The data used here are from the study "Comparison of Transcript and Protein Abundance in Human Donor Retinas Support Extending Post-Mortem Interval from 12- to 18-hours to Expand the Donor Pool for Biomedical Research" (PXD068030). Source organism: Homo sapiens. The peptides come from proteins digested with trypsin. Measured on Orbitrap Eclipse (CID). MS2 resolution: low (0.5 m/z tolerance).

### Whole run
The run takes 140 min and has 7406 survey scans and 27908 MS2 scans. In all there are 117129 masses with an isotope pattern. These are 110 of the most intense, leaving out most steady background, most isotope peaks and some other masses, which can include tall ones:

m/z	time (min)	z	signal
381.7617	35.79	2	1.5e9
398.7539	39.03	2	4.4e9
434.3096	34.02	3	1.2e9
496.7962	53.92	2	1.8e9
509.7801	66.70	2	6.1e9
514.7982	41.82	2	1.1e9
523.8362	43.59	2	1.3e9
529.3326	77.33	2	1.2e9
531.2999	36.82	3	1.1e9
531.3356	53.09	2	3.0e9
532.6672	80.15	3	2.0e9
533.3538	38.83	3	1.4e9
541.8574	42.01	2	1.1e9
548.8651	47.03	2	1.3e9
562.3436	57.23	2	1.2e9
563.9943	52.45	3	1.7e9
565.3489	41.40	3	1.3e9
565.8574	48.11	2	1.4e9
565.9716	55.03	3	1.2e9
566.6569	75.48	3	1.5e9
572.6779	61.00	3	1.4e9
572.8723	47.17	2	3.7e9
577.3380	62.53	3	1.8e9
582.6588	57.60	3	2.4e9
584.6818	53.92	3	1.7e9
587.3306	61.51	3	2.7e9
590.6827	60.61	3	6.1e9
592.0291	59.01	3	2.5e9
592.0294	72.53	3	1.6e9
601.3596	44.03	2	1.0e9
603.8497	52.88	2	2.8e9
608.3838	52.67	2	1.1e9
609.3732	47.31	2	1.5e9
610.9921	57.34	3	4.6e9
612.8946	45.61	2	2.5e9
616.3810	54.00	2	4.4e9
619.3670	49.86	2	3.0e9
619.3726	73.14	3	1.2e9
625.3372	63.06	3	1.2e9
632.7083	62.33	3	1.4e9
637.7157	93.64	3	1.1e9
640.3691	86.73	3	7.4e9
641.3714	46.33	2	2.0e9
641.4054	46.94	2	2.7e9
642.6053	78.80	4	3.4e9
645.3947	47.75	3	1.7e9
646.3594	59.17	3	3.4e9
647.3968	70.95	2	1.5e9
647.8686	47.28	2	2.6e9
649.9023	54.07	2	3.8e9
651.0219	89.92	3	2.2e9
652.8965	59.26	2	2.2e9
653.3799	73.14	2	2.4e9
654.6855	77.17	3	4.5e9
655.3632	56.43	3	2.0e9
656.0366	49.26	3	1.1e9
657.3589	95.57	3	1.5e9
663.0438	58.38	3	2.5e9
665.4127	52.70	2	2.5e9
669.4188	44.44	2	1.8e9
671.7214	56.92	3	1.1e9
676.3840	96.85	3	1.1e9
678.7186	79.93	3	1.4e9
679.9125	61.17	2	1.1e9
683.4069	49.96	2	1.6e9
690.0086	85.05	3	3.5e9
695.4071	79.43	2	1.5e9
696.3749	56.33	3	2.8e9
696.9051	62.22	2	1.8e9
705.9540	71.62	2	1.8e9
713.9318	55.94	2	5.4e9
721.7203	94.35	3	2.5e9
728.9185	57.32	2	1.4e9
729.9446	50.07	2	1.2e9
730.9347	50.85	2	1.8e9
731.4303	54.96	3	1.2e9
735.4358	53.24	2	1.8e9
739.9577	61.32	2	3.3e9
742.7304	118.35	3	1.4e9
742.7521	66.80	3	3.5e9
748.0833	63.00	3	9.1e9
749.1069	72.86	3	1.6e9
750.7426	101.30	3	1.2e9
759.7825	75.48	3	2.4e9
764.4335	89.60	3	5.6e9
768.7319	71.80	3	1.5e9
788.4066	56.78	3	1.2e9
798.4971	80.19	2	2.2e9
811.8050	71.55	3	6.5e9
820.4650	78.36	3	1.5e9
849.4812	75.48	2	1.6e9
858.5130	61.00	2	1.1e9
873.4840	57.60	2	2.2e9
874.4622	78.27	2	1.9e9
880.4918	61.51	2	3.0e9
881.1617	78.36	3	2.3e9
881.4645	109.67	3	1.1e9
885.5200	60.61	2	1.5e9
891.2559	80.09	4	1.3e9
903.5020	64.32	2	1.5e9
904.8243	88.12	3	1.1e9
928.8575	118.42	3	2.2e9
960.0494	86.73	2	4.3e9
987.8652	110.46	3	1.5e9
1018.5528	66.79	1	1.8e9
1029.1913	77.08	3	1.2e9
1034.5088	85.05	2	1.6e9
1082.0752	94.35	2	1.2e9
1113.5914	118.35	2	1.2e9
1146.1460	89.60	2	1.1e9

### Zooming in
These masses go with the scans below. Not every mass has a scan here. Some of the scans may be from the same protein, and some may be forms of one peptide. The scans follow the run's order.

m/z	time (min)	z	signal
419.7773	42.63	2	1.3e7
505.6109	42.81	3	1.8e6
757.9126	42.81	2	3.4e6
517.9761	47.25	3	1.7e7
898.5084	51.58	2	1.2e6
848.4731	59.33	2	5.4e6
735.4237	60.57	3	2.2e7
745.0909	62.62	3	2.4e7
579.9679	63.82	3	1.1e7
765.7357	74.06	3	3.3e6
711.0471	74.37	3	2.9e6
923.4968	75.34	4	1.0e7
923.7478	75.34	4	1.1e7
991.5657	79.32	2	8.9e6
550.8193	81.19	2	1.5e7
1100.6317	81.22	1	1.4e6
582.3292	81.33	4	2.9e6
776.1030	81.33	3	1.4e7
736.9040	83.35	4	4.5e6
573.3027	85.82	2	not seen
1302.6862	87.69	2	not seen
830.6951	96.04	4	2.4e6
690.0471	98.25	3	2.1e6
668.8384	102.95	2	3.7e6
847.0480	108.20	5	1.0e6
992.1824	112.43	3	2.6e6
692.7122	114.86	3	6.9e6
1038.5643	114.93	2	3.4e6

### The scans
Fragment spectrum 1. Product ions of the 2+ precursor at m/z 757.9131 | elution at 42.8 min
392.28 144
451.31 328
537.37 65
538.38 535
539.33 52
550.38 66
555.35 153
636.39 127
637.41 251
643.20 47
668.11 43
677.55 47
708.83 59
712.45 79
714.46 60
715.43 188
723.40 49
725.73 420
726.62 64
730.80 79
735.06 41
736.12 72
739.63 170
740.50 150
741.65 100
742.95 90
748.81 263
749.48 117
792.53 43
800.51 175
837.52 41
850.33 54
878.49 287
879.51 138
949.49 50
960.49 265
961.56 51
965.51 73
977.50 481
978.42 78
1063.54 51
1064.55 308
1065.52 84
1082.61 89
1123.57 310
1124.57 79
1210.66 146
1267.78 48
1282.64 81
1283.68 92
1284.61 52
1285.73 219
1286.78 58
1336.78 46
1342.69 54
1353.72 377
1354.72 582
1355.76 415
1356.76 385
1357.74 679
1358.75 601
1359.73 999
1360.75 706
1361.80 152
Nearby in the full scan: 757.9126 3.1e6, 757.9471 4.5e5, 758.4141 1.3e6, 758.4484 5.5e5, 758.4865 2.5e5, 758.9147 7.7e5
Putative peptide: [+304.2071]-SYC[+57.0215]YVSK[+304.2071], probability 99%
Protein: Isopentenyl-diphosphate Delta-isomerase 1 (IDI1, Q13907)
Explained peaks: y2 538.38; b5 977.50; y1 451.31; y6 1123.57; b6 1064.55; b4 878.49; y5 960.49; prec-H2O++ 748.81; y3 637.41; b3 715.43; y4 800.51; b2 555.35; b1 392.28; b4 iso1 879.51; b6 iso1 1065.52; y6 iso1 1124.57; b5 iso1 978.42; b2-H2O 537.37; y2 iso1 539.33; y5 iso1 961.56; a5 949.49

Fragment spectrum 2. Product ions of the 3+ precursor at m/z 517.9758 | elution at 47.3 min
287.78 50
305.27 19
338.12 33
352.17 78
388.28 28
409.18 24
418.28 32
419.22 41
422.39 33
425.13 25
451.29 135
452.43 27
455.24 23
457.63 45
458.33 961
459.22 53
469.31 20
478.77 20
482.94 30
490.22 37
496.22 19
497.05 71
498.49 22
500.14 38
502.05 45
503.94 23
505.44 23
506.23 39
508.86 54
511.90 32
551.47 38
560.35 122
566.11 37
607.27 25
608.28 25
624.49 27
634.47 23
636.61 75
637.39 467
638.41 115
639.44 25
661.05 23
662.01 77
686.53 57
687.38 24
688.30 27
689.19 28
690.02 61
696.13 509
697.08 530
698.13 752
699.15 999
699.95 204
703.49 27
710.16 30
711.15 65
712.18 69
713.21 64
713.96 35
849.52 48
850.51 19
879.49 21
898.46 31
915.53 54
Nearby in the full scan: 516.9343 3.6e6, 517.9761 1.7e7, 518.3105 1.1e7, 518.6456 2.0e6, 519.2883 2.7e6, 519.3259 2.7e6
Putative peptide: [+304.2071]-LREPDWK[+304.2071], probability 90%
Protein: Isoform B2 of Smoothelin (SMTN, P53814-5) (or a close relative)
Explained peaks: b5++ 458.33; y2 637.39; y1 451.29; y2 iso1 638.41; b5 915.53; y4 849.52; b1 418.28; b3 703.49; y1 iso1 452.43; y4 iso1 850.51

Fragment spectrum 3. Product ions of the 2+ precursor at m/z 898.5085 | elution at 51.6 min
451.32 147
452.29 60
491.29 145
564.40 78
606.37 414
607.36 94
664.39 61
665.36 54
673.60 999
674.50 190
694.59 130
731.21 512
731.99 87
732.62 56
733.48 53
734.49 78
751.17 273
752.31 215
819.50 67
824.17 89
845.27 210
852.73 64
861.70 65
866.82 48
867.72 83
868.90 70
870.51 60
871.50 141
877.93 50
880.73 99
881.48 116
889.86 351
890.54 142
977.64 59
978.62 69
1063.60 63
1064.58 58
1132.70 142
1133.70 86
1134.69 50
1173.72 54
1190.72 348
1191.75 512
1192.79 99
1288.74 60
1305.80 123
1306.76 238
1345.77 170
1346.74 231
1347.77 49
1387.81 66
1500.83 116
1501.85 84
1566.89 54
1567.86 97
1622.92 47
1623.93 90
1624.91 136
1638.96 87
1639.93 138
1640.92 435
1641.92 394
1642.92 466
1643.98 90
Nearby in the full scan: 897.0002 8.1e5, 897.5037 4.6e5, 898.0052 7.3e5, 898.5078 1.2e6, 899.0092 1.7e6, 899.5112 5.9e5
Putative peptide: [+304.2071]-ADITWELPDK[+304.2071], probability 60%; another sequence or form, probability 40%
Protein: Matrix-remodeling-associated protein 5 (MXRA5, Q9NR99), if the peptide is right
Explained peaks: prec-H2O++ 889.86; b9 1345.77; y1 451.32; b2 491.29; y8 1305.80; y8-NH3 1288.74; y1 iso1 452.29

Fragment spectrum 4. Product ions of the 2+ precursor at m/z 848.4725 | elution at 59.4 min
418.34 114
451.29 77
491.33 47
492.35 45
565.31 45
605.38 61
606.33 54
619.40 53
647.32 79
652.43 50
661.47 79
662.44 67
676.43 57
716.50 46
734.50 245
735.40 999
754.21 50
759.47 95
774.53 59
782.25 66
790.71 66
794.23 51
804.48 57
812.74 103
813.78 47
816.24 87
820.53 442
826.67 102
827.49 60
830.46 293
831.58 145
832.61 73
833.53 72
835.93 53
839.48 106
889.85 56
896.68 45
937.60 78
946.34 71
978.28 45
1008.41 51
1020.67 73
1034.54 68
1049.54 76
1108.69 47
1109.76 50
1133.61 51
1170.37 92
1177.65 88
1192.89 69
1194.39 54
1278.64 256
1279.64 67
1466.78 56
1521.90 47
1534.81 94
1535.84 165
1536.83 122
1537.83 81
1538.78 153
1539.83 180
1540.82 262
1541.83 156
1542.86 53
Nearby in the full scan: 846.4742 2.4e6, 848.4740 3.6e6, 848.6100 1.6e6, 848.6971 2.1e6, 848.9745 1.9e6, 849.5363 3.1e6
Putative peptide: [+304.2071]-LTGAGC[+57.0215]GVLSSTLR, probability 80%; another sequence or form, probability 20%
Protein: Ribonuclease inhibitor (RNH1, P13489), if the peptide is right
Explained peaks: y13 1278.64; b1 418.34; prec-H2O++ 839.48; y12 1177.65; b4 647.32; y10 1049.54; b8 1020.67; y13 iso1 1279.64; a4 619.40; b9 1133.61; b13 1521.90; a2 491.33

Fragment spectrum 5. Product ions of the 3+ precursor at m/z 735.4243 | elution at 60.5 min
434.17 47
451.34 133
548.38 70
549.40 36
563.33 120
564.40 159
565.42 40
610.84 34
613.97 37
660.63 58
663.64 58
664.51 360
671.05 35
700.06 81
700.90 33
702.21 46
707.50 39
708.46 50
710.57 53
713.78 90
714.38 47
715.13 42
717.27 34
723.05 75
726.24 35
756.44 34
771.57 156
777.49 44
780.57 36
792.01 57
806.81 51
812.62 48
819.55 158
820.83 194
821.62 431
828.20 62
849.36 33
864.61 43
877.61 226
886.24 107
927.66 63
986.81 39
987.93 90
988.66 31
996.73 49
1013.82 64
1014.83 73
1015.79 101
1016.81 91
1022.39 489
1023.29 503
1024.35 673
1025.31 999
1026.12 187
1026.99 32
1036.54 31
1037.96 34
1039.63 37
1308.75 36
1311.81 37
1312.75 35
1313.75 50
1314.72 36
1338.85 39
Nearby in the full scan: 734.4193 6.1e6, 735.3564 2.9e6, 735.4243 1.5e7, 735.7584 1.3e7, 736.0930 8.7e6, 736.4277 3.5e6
Putative peptide: [+304.2071]-EEFRPTIYSNVIK[+304.2071], probability 99%
Protein: Guanine nucleotide-binding protein subunit alpha-13 (GNA13, Q14344)
Explained peaks: y11++ 821.62; b12++ 877.61; b11++ 820.83; y2 564.40; b10++ 771.57; y1 451.34; b2 563.33; y12++ 886.24; y3 663.64; b3 710.57; b9++ 714.38; y4 777.49; y5 864.61; y2 iso1 565.42; y9 1338.85; b8++ 671.05

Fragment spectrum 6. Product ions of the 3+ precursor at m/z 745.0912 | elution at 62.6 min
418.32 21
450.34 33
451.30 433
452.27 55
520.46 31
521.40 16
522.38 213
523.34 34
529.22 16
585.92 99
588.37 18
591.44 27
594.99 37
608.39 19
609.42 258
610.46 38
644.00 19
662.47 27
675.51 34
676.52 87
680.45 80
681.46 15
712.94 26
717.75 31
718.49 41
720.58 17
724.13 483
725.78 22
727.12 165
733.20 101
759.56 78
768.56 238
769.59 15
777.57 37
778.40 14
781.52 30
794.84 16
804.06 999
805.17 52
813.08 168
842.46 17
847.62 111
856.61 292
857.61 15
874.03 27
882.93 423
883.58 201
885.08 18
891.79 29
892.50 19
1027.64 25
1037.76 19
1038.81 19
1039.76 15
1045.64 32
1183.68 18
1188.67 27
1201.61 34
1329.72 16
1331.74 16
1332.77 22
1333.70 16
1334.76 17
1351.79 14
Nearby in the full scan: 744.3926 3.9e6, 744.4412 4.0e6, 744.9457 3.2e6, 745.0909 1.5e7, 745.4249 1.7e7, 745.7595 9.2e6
Putative peptide: [+304.2071]-AVLSPESSIYTTASAK[+304.2071], probability 99%
Protein: Potassium voltage-gated channel subfamily B member 1 (KCNB1, Q14721)
Explained peaks: b13-H2O++ 804.06; y1 451.30; b15-H2O++ 882.93; b14++ 856.61; y3 609.42; b12-H2O++ 768.56; y2 522.38; b6-H2O 883.58; b13++ 813.08; b11++ 727.12; b14-H2O++ 847.62; b9-H2O++ 585.92; b10++ 676.52; y4 680.45; y1 iso1 452.27; y3 iso1 610.46; b12++ 777.57; b9++ 594.99; b4 675.51; y7 1045.64; y5 781.52; b9 1188.67; y4-H2O 662.47; y3-H2O 591.44; y7-H2O 1027.64; y10 1332.77; y10 iso1 1333.70; y4 iso1 681.46; b10 1351.79

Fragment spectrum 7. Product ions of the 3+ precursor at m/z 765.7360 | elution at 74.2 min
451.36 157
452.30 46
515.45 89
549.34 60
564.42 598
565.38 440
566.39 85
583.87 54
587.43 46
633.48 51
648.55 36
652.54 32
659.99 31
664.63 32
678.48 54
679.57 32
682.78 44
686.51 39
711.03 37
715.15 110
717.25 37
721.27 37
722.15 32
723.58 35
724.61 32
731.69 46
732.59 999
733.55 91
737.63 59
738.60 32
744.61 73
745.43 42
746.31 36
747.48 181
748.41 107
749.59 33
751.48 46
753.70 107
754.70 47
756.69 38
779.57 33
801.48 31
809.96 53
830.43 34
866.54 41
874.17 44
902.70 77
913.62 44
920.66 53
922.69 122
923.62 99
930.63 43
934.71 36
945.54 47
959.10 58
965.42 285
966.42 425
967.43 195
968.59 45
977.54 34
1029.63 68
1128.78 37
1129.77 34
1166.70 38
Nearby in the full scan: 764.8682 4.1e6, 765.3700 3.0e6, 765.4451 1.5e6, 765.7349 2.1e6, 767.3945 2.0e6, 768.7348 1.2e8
Putative peptide: [+304.2071]-MLVSGQGPVMENAQGLGFR, probability 50%; another sequence or form, probability 50%
Protein: Haloacid dehalogenase-like hydrolase domain-containing 5 (HDHD5, Q9BXW7), if the peptide is right
Explained peaks: b6 920.66; y18++ 930.63; b3 648.55; b7 977.54; y12++ 659.99

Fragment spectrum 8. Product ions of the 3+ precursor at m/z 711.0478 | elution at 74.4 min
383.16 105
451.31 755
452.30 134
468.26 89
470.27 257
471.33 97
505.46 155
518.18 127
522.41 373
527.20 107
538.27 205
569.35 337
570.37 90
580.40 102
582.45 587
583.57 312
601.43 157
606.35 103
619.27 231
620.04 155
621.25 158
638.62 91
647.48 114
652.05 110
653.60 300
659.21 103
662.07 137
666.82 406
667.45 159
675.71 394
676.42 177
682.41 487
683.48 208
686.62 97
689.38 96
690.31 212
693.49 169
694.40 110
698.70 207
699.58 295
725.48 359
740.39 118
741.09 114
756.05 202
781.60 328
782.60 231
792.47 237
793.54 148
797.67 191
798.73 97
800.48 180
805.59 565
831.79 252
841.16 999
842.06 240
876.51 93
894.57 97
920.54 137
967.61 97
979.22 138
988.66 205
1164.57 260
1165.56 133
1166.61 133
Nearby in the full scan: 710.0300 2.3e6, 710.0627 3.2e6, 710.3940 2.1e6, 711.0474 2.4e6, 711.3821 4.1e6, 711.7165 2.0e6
Putative peptide: [+304.2071]-YNPLQDEWVLVSAHR, probability 99%
Protein: Galactose-1-phosphate uridylyltransferase (GALT, P07902)
Explained peaks: b2 582.45; y6 682.41; b8-H2O++ 666.82; b8++ 675.71; b9++ 725.48; y5 569.35; y7 781.60; b7 1164.57; y4 470.27; b4 792.47; y6 iso1 683.48; b4 iso1 793.54; b14++ 979.22; b5 920.54; b7 iso1 1165.56; y3 383.16; y10++ 606.35; y4 iso1 471.33; y8 967.61; y5 iso1 570.37; b1 468.26

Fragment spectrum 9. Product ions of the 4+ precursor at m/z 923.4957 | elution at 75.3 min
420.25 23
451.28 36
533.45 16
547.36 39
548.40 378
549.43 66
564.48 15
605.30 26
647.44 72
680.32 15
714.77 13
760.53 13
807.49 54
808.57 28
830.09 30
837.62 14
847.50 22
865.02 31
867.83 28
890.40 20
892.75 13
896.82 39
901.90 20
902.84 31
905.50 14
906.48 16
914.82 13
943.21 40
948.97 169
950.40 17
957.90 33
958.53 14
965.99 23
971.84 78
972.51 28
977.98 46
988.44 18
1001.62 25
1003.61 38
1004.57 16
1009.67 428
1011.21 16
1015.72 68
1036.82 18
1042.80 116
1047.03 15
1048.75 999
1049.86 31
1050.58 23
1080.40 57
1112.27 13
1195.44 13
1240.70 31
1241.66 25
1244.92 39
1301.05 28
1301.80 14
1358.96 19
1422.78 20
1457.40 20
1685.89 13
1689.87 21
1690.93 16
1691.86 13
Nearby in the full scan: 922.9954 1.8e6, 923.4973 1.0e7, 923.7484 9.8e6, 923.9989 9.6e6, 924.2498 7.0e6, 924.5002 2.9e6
Putative peptide: [+304.2071]-K[+304.2071]AEGSTGTSSVDWSSADNVLDGASLVPK[+304.2071], probability 99%
Protein: Oxysterol-binding protein 2 (OSBP2, Q969R2)
Explained peaks: b26+++ 1048.75; y2 548.40; b13-H2O++ 948.97; y3 647.44; y2 iso1 549.43; b11++ 807.49; b19++ 1244.92; y1 451.28; b12++ 865.02; b20++ 1301.05; b14++ 1001.62; y5 847.50; y14 1689.87; y14 iso1 1690.93

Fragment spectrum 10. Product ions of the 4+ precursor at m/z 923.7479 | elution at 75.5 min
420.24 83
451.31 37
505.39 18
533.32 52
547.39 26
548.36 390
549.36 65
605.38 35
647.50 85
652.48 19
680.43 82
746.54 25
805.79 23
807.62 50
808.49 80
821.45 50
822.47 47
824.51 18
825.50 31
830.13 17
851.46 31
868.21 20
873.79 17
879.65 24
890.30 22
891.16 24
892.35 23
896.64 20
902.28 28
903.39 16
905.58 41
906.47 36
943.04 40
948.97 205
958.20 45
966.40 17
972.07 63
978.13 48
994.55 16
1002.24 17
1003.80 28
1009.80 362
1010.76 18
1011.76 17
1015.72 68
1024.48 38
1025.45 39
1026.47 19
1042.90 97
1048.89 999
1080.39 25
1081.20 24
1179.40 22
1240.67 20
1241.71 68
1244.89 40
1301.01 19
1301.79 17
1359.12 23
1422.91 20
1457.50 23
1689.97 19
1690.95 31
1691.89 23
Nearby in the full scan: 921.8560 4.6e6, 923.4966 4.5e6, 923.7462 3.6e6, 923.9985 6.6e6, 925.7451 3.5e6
Putative peptide: [+304.2071]-K[+304.2071]AEGSTGTSSVDWSSADNVLDGASLVPK[+304.2071] via the M+1 peak, probability 98%
Protein: Oxysterol-binding protein 2 (OSBP2, Q969R2)
Explained peaks: y2 548.36; y3 647.50; b2 808.49; y2 iso1 549.36; b11++ 807.62; b13++ 958.20; b19++ 1244.89; y1 451.31; b23++ 1422.91; y14 1689.97

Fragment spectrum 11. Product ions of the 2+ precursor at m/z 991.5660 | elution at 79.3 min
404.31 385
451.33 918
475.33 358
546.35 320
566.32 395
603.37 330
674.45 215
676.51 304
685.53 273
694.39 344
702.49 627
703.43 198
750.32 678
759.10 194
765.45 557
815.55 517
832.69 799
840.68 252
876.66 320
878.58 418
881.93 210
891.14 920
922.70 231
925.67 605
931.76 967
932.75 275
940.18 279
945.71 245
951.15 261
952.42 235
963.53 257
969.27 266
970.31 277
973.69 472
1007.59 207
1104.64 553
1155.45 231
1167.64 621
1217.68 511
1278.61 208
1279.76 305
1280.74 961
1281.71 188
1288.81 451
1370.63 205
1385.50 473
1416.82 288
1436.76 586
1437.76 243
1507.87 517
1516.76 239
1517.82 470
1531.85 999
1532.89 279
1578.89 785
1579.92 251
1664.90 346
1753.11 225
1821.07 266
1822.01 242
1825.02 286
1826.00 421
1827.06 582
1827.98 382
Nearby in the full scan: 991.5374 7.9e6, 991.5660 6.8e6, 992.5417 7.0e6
Putative peptide: [+304.2071]-VAAGVLC[+57.0215]ELAQDK[+304.2071], probability 99%
Protein: Junction plakoglobin (JUP, P14923) (or a close relative)
Explained peaks: b12 1531.85; y8 1280.74; y1 451.33; y12 1578.89; b5 702.49; y7 1167.64; y10 1436.76; y4 765.45; b8 1104.64; b6 815.55; y11 1507.87; b9 1217.68; b10 1288.81; y5 878.58; y2 566.32; b1 404.31; b2 475.33; y3 694.39; b4 603.37; b3 546.35; b11 1416.82; b12 iso1 1532.89; y12 iso1 1579.92; y10 iso1 1437.76; a5 674.45; y6 1007.59; b5 iso1 703.43; y8 iso1 1281.71

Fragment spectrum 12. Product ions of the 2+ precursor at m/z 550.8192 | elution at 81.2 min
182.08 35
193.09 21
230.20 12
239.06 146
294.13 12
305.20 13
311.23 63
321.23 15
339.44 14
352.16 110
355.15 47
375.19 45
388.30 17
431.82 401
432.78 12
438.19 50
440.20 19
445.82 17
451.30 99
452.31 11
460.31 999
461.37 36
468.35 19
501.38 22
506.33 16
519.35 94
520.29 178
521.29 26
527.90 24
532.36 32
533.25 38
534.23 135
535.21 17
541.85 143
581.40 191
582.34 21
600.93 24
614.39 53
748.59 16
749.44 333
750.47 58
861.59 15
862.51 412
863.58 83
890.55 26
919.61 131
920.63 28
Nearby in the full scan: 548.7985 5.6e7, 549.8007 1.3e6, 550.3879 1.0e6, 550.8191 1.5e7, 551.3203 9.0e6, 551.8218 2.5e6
Putative peptide: [+304.2071]-YLPALGY, probability 99%
Protein: Tyrosine--tRNA ligase, cytoplasmic (YARS1, P54577)
Explained peaks: b5 862.51; b4 749.44; b2 581.40; y5 520.29; y2 239.06; prec-H2O++ 541.85; b6 919.61; y3 352.16; b5 iso1 863.58; b4 iso1 750.47; y1 182.08; b6 iso1 920.63; y5 iso1 521.29; b2 iso1 582.34

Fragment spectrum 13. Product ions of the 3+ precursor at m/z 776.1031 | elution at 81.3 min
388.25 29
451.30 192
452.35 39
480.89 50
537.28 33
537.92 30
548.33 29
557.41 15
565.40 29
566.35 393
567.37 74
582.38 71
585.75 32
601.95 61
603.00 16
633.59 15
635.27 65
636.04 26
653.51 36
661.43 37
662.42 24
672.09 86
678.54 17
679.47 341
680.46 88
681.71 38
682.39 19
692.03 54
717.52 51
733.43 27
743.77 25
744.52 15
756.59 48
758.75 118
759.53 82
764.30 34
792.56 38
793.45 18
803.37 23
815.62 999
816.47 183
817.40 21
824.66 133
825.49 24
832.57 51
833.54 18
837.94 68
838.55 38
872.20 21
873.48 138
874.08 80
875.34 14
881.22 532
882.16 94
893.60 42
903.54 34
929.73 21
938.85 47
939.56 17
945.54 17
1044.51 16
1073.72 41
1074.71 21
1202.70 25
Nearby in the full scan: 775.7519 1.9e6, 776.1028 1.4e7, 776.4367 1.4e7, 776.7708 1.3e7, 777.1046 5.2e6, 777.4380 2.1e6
Putative peptide: [+304.2071]-GSAAAAVAGLEC[+57.0215]ATLLDK[+304.2071], probability 99%
Protein: Potassium voltage-gated channel subfamily B member 1 (KCNB1, Q14721)
Explained peaks: b15-H2O++ 815.62; b16++ 881.22; y2 566.35; y3 679.47; y1 451.30; b15++ 824.66; b14-H2O++ 758.75; y3 iso1 680.46; y2 iso1 567.37; b11++ 601.95; b7 832.57; b13++ 717.52; b9++ 480.89; y5 893.60; b10 1073.72; y1 iso1 452.35; y4 792.56; y3-H2O 661.43; b8 903.54; y2-H2O 548.33; b6 733.43; b11 1202.70; b10 iso1 1074.71; y4 iso1 793.45; b7 iso1 833.54

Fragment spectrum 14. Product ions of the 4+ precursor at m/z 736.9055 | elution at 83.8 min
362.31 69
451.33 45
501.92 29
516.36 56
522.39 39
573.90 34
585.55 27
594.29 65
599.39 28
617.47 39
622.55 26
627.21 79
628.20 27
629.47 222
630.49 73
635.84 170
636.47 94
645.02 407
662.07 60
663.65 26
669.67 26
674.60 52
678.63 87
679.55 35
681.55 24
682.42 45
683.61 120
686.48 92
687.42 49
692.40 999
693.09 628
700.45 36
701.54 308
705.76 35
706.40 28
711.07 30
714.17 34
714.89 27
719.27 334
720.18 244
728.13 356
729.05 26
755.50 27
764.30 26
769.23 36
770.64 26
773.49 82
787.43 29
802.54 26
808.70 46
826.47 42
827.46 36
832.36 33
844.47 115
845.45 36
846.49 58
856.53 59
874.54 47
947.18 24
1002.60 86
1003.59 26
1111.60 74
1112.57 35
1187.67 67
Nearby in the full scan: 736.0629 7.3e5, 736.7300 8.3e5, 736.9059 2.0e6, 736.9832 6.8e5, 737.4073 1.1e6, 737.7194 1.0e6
Putative peptide: not identified

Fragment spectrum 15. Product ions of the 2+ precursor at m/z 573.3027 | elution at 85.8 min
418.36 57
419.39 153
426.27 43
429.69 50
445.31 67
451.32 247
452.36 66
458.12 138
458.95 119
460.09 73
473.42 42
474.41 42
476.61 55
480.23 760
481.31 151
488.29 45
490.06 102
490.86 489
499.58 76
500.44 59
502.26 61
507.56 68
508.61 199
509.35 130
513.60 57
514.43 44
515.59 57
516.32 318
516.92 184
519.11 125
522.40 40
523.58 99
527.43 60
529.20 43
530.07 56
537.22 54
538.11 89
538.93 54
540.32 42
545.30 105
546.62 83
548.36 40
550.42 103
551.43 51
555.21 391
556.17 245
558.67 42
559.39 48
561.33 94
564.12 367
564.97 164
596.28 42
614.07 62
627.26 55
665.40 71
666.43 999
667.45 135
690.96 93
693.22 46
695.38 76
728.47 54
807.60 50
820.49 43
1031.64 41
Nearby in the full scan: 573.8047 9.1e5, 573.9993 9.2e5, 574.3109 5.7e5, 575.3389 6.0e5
Putative peptide: [+304.2071]-ITFPGC[+57.0215]F, probability 90%
Protein: Isopentenyl-diphosphate Delta-isomerase 1 (IDI1, Q13907)
Explained peaks: b3 666.43; y4 480.23; prec-H2O++ 564.12; y4 iso1 481.31; b3 iso1 667.45; b1 418.36; y5 627.26; y6 728.47; b5 820.49

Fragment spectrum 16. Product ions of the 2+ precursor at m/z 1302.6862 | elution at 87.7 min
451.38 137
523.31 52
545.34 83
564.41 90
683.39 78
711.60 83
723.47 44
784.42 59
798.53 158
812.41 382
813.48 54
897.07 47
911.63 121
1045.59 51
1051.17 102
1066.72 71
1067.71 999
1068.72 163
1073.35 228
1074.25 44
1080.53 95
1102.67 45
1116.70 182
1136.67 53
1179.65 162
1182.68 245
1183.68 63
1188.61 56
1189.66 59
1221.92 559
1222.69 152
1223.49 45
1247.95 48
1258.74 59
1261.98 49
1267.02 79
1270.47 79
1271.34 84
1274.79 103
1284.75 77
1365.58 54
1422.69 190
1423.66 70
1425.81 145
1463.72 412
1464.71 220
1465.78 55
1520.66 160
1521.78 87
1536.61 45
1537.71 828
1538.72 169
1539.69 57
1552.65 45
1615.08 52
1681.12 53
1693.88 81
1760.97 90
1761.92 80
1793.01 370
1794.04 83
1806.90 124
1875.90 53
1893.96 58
Putative peptide: [+304.2071]-AFC[+57.0215]EPGNVENN[+0.9840]GVLSFIK[+304.2071], probability 99%
Protein: Tyrosine--tRNA ligase, cytoplasmic (YARS1, P54577)
Explained peaks: y7 1067.71; b11 1537.71; b4 812.41; y14 1793.01; y8 1182.68; b10 1422.69; b11 iso1 1538.72; y7 iso1 1068.72; b8 1179.65; b11-NH3 1520.66; y4 798.53; y10 1425.81; y1 451.38; b14 1806.90; y5 911.63; b7 1080.53; y2 564.41; b11-NH3 iso1 1521.78; y3 711.60; y14 iso1 1794.04; b13 1693.88; b3 683.39; b10 iso1 1423.66; y8 iso1 1183.68; a4 784.42; b15 1893.96; b4 iso1 813.48; b15-H2O 1875.90; b2 523.31; y14++ 897.07

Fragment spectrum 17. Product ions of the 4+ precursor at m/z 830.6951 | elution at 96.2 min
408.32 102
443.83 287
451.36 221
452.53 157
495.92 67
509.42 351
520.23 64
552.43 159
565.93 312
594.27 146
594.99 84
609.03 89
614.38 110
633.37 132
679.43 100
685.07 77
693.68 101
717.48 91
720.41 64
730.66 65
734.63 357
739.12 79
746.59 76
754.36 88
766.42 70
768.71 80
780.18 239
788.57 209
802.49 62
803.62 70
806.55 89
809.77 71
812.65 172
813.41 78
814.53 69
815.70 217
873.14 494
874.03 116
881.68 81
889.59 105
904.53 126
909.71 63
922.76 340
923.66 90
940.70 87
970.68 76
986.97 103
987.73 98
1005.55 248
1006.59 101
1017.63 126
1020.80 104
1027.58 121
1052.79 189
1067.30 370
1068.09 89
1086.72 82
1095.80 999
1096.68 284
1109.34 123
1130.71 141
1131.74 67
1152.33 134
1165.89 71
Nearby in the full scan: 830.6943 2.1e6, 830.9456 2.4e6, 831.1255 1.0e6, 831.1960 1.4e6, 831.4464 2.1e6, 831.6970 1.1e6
Putative peptide: [+304.2071]-AQELSALLGC[+57.0215]EVDADQVILSHSPMK[+304.2071], probability 99%
Protein: Haloacid dehalogenase-like hydrolase domain-containing 5 (HDHD5, Q9BXW7)
Explained peaks: y17++ 1095.80; y13++ 873.14; y16++ 1067.30; b7++ 509.42; y14++ 922.76; b8++ 565.93; y1 451.36; y12++ 815.70; b12++ 788.57; b17++ 1052.79; y7++ 552.43; b8 1130.71; y18++ 1152.33; b3 633.37; b7 1017.63; b6 904.53; b18++ 1109.34; y15++ 986.97; y3 679.43; y8++ 609.03; b14++ 881.68; y18+++ 768.71; b4 746.59; b19++ 1165.89; y4 766.42; b8 iso1 1131.74; y6++ 495.92

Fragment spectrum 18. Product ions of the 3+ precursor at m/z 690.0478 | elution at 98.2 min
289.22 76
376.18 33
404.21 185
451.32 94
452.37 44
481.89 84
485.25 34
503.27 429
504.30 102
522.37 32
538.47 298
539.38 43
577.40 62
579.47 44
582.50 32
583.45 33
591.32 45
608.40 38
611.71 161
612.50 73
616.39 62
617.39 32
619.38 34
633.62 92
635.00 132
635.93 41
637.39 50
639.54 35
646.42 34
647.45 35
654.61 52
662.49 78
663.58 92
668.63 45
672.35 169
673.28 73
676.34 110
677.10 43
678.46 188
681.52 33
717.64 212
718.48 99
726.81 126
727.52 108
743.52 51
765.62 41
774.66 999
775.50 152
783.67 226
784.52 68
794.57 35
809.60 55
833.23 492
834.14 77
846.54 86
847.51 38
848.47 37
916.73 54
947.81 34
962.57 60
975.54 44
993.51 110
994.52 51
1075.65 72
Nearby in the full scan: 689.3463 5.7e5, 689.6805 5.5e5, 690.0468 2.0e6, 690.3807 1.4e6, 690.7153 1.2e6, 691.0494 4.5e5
Putative peptide: [+304.2071]-LTESLNIFETIVN[+0.9840]NR, probability 55%; [+304.2071]-LTESLNIFETIVNN[+0.9840]R, probability 45%
Protein: Guanine nucleotide-binding protein subunit alpha-13 (GNA13, Q14344)
Explained peaks for the first candidate: b11-H2O++ 774.66; b12++ 833.23; y4 503.27; b7++ 538.47; b11++ 783.67; y3 404.21; b8++ 611.71; b10++ 726.81; y8 993.51; b9++ 676.34; y4 iso1 504.30; y7 846.54; b6++ 481.89; y2 289.22; b7 1075.65; y5 616.39; b6 962.57; y8 iso1 994.52; y8-H2O 975.54; y7 iso1 847.51; y4-H2O 485.25; y5 iso1 617.39

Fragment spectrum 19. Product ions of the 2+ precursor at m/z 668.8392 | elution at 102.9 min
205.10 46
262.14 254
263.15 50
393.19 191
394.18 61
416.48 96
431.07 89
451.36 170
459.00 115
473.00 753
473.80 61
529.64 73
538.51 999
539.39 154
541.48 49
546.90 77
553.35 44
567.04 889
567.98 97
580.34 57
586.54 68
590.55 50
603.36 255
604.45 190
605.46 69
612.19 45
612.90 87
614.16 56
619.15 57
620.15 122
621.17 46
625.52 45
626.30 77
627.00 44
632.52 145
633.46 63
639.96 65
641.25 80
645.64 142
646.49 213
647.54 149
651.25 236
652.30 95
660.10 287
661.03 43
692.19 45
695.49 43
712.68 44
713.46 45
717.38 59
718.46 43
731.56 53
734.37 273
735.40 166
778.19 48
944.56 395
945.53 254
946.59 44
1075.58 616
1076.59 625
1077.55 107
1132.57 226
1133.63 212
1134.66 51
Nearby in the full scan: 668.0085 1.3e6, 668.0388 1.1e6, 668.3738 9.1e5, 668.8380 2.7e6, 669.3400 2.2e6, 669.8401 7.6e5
Putative peptide: [+304.2071]-WENPLMGW, probability 98%
Protein: NADH dehydrogenase [ubiquinone] iron-sulfur protein 4, mitochondrial (NDUFS4, O43181)
Explained peaks: b6 1075.58; b5 944.56; prec-H2O++ 660.10; b3 734.37; y5 603.36; b5 iso1 945.53; y2 262.14; b7 1132.57; y3 393.19; b3 iso1 735.40; y3 iso1 394.18; y1 205.10

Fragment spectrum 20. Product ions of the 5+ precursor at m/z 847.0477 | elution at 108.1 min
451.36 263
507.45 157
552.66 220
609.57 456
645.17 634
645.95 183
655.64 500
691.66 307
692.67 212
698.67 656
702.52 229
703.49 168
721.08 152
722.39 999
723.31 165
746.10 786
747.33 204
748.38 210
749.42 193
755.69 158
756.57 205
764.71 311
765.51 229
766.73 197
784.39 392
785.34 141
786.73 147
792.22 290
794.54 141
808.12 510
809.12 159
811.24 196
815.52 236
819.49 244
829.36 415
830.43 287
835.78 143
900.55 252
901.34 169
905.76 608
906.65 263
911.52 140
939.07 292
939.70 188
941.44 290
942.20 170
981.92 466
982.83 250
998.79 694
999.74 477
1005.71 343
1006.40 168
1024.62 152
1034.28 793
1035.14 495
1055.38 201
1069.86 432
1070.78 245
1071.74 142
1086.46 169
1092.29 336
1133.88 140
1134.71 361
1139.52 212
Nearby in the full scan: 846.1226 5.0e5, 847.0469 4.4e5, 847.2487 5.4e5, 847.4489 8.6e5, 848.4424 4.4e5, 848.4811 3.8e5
Putative peptide: [+304.2071]-VAAGVLC[+57.0215]ELAQDK[+304.2071]EAADAIDAEGASAPLMELLHSR via the M+1 peak, probability 70%; [+304.2071]-QSINFSLQC[+57.0215]ALLLGAYSSDM[+15.9949]HISTQRHSRGTK[+304.2071], probability 5%; another sequence or form, probability 25%
Protein: Junction plakoglobin (JUP, P14923), if the peptide is right
Explained peaks for the first candidate: y20++ 1034.28; y19++ or y8 998.79; y17++ 905.76; y21++ 1069.86; y13++ 691.66; y24+++ 939.07; y18++ 941.44; b6 815.52; b5 702.52; y29+++ 1139.52

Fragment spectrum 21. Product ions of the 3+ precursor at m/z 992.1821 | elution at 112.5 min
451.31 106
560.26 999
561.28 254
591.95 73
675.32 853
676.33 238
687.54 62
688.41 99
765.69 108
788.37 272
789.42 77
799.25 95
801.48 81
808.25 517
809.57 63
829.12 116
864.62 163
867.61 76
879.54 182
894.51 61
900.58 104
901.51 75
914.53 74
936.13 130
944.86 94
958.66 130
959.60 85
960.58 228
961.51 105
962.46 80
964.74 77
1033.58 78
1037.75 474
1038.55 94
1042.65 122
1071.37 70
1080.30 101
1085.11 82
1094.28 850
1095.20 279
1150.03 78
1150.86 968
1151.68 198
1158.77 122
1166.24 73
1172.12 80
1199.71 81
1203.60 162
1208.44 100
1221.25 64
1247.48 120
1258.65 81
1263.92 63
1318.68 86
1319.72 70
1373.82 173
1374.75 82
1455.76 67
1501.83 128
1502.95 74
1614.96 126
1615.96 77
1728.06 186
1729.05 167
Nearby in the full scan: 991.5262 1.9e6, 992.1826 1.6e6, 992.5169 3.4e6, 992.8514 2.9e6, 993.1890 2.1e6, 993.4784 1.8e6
Putative peptide: [+304.2071]-LSDNLLGDAGLQLLC[+57.0215]EGLLDPQC[+57.0215]R, probability 90%
Protein: Ribonuclease inhibitor (RNH1, P13489)
Explained peaks: y4 560.26; b19++ 1150.86; y5 675.32; b18++ 1094.28; b13++ 808.25; b17++ 1037.75; y6 788.37; y4 iso1 561.28; y5 iso1 676.33; b6 960.58; b14 1728.06; b11 1373.82; b14 iso1 1729.05; b14++ 864.62; b9 1203.60; b12 1501.83; b13 1614.96; y10 1247.48; y7++ 451.31; b6 iso1 961.51; b20++ 1208.44; b13-H2O++ 799.25; b15++ 944.86; b11 iso1 1374.75; b18-H2O++ 1085.11; y13++ 801.48; y6 iso1 789.42; b13 iso1 1615.96; b12 iso1 1502.95; y12-H2O 1455.76; b11++ 687.54

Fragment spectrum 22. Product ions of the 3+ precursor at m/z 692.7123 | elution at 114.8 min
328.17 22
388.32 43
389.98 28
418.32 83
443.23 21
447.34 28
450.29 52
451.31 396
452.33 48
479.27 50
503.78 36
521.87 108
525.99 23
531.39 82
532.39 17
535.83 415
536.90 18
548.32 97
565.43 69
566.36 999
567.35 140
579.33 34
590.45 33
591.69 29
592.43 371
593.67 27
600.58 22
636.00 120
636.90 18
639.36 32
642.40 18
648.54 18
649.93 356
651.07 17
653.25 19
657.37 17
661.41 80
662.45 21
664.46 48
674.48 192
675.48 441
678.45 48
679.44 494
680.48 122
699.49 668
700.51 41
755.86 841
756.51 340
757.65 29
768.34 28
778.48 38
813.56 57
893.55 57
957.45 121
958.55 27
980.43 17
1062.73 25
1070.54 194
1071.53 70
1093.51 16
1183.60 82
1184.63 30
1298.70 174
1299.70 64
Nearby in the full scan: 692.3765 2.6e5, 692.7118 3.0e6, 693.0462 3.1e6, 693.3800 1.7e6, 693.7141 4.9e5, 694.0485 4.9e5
Putative peptide: [+304.2071]-LIC[+57.0215]C[+47.9847]DILDVLDK[+304.2071], probability 85%; another sequence or form, probability 15%
Protein: 14-3-3 protein epsilon (YWHAE, P62258)
Explained peaks: y2 566.36; b10++ 755.86; b9++ 699.49; y3 679.44; b6++ 535.83; y1 451.31; b7++ 592.43; b8++ 649.93; b6 1070.54; b8 1298.70; y2 iso1 567.35; y3 iso1 680.48; b5 957.45; y2-H2O 548.32; b1 418.32; b7 1183.60; b2 531.39; y3-H2O 661.41; b6 iso1 1071.53; b8 iso1 1299.70; b11++ 813.56; y5 893.55; y1 iso1 452.33; y4 778.48; y6++ 503.78; b7 iso1 1184.63; y5++ 447.34; b5 iso1 958.55; b2 iso1 532.39

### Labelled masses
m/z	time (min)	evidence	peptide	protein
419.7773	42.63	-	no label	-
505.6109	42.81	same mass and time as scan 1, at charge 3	[+304.2071]-SYC[+57.0215]YVSK[+304.2071]	IDI1
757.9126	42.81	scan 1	[+304.2071]-SYC[+57.0215]YVSK[+304.2071]	IDI1
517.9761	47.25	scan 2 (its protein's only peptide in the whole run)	[+304.2071]-LREPDWK[+304.2071]	SMTN (or a close relative) (rests on one peptide)
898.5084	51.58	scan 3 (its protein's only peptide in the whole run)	[+304.2071]-ADITWELPDK[+304.2071] (uncertain)	MXRA5, if the peptide is right (rests on one peptide)
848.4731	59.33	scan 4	[+304.2071]-LTGAGC[+57.0215]GVLSSTLR (uncertain)	RNH1, if the peptide is right
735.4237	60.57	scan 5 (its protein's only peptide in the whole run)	[+304.2071]-EEFRPTIYSNVIK[+304.2071]	GNA13 (rests on one peptide)
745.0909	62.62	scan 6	[+304.2071]-AVLSPESSIYTTASAK[+304.2071]	KCNB1
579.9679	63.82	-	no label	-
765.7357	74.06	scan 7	[+304.2071]-MLVSGQGPVMENAQGLGFR (uncertain)	HDHD5, if the peptide is right
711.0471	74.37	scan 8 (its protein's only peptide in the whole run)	[+304.2071]-YNPLQDEWVLVSAHR	GALT (rests on one peptide)
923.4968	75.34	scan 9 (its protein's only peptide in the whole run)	[+304.2071]-K[+304.2071]AEGSTGTSSVDWSSADNVLDGASLVPK[+304.2071]	OSBP2 (rests on one peptide)
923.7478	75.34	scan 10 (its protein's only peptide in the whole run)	[+304.2071]-K[+304.2071]AEGSTGTSSVDWSSADNVLDGASLVPK[+304.2071] via the M+1 peak	OSBP2 (rests on one peptide)
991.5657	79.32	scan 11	[+304.2071]-VAAGVLC[+57.0215]ELAQDK[+304.2071]	JUP (or a close relative)
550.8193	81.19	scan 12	[+304.2071]-YLPALGY	YARS1
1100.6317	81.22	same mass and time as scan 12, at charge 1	[+304.2071]-YLPALGY	YARS1
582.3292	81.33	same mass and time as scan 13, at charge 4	[+304.2071]-GSAAAAVAGLEC[+57.0215]ATLLDK[+304.2071]	KCNB1
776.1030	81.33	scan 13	[+304.2071]-GSAAAAVAGLEC[+57.0215]ATLLDK[+304.2071]	KCNB1
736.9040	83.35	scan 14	no label	-
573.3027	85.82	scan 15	[+304.2071]-ITFPGC[+57.0215]F	IDI1
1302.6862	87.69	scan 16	[+304.2071]-AFC[+57.0215]EPGNVENN[+0.9840]GVLSFIK[+304.2071]	YARS1
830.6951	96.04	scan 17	[+304.2071]-AQELSALLGC[+57.0215]EVDADQVILSHSPMK[+304.2071]	HDHD5
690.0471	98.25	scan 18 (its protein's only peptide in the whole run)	[+304.2071]-LTESLNIFETIVN[+0.9840]NR (site uncertain)	GNA13 (rests on one peptide)
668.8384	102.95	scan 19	[+304.2071]-WENPLMGW	NDUFS4
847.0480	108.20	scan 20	[+304.2071]-VAAGVLC[+57.0215]ELAQDK[+304.2071]EAADAIDAEGASAPLMELLHSR via the M+1 peak (uncertain)	JUP, if the peptide is right
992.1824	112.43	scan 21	[+304.2071]-LSDNLLGDAGLQLLC[+57.0215]EGLLDPQC[+57.0215]R	RNH1
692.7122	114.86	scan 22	[+304.2071]-LIC[+57.0215]C[+47.9847]DILDVLDK[+304.2071]	YWHAE
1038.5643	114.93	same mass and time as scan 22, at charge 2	[+304.2071]-LIC[+57.0215]C[+47.9847]DILDVLDK[+304.2071]	YWHAE

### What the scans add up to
- Scans 1 and 15: 2 peptides of Isopentenyl-diphosphate Delta-isomerase 1 (IDI1, Q13907). These scans cover residues 75-81 and 170-176 of its 227 residues.
- Scans 5 and 18: 2 peptides of Guanine nucleotide-binding protein subunit alpha-13 (GNA13, Q14344). These scans cover residues 82-94 and 265-279 of its 377 residues.
- Scans 6 and 13: 2 peptides of Potassium voltage-gated channel subfamily B member 1 (KCNB1, Q14721). These scans cover residues 699-732 of its 858 residues.
- Scans 12 and 16: 2 peptides of Tyrosine--tRNA ligase, cytoplasmic (YARS1, P54577). These scans cover residues 198-204 and 248-265 of its 528 residues.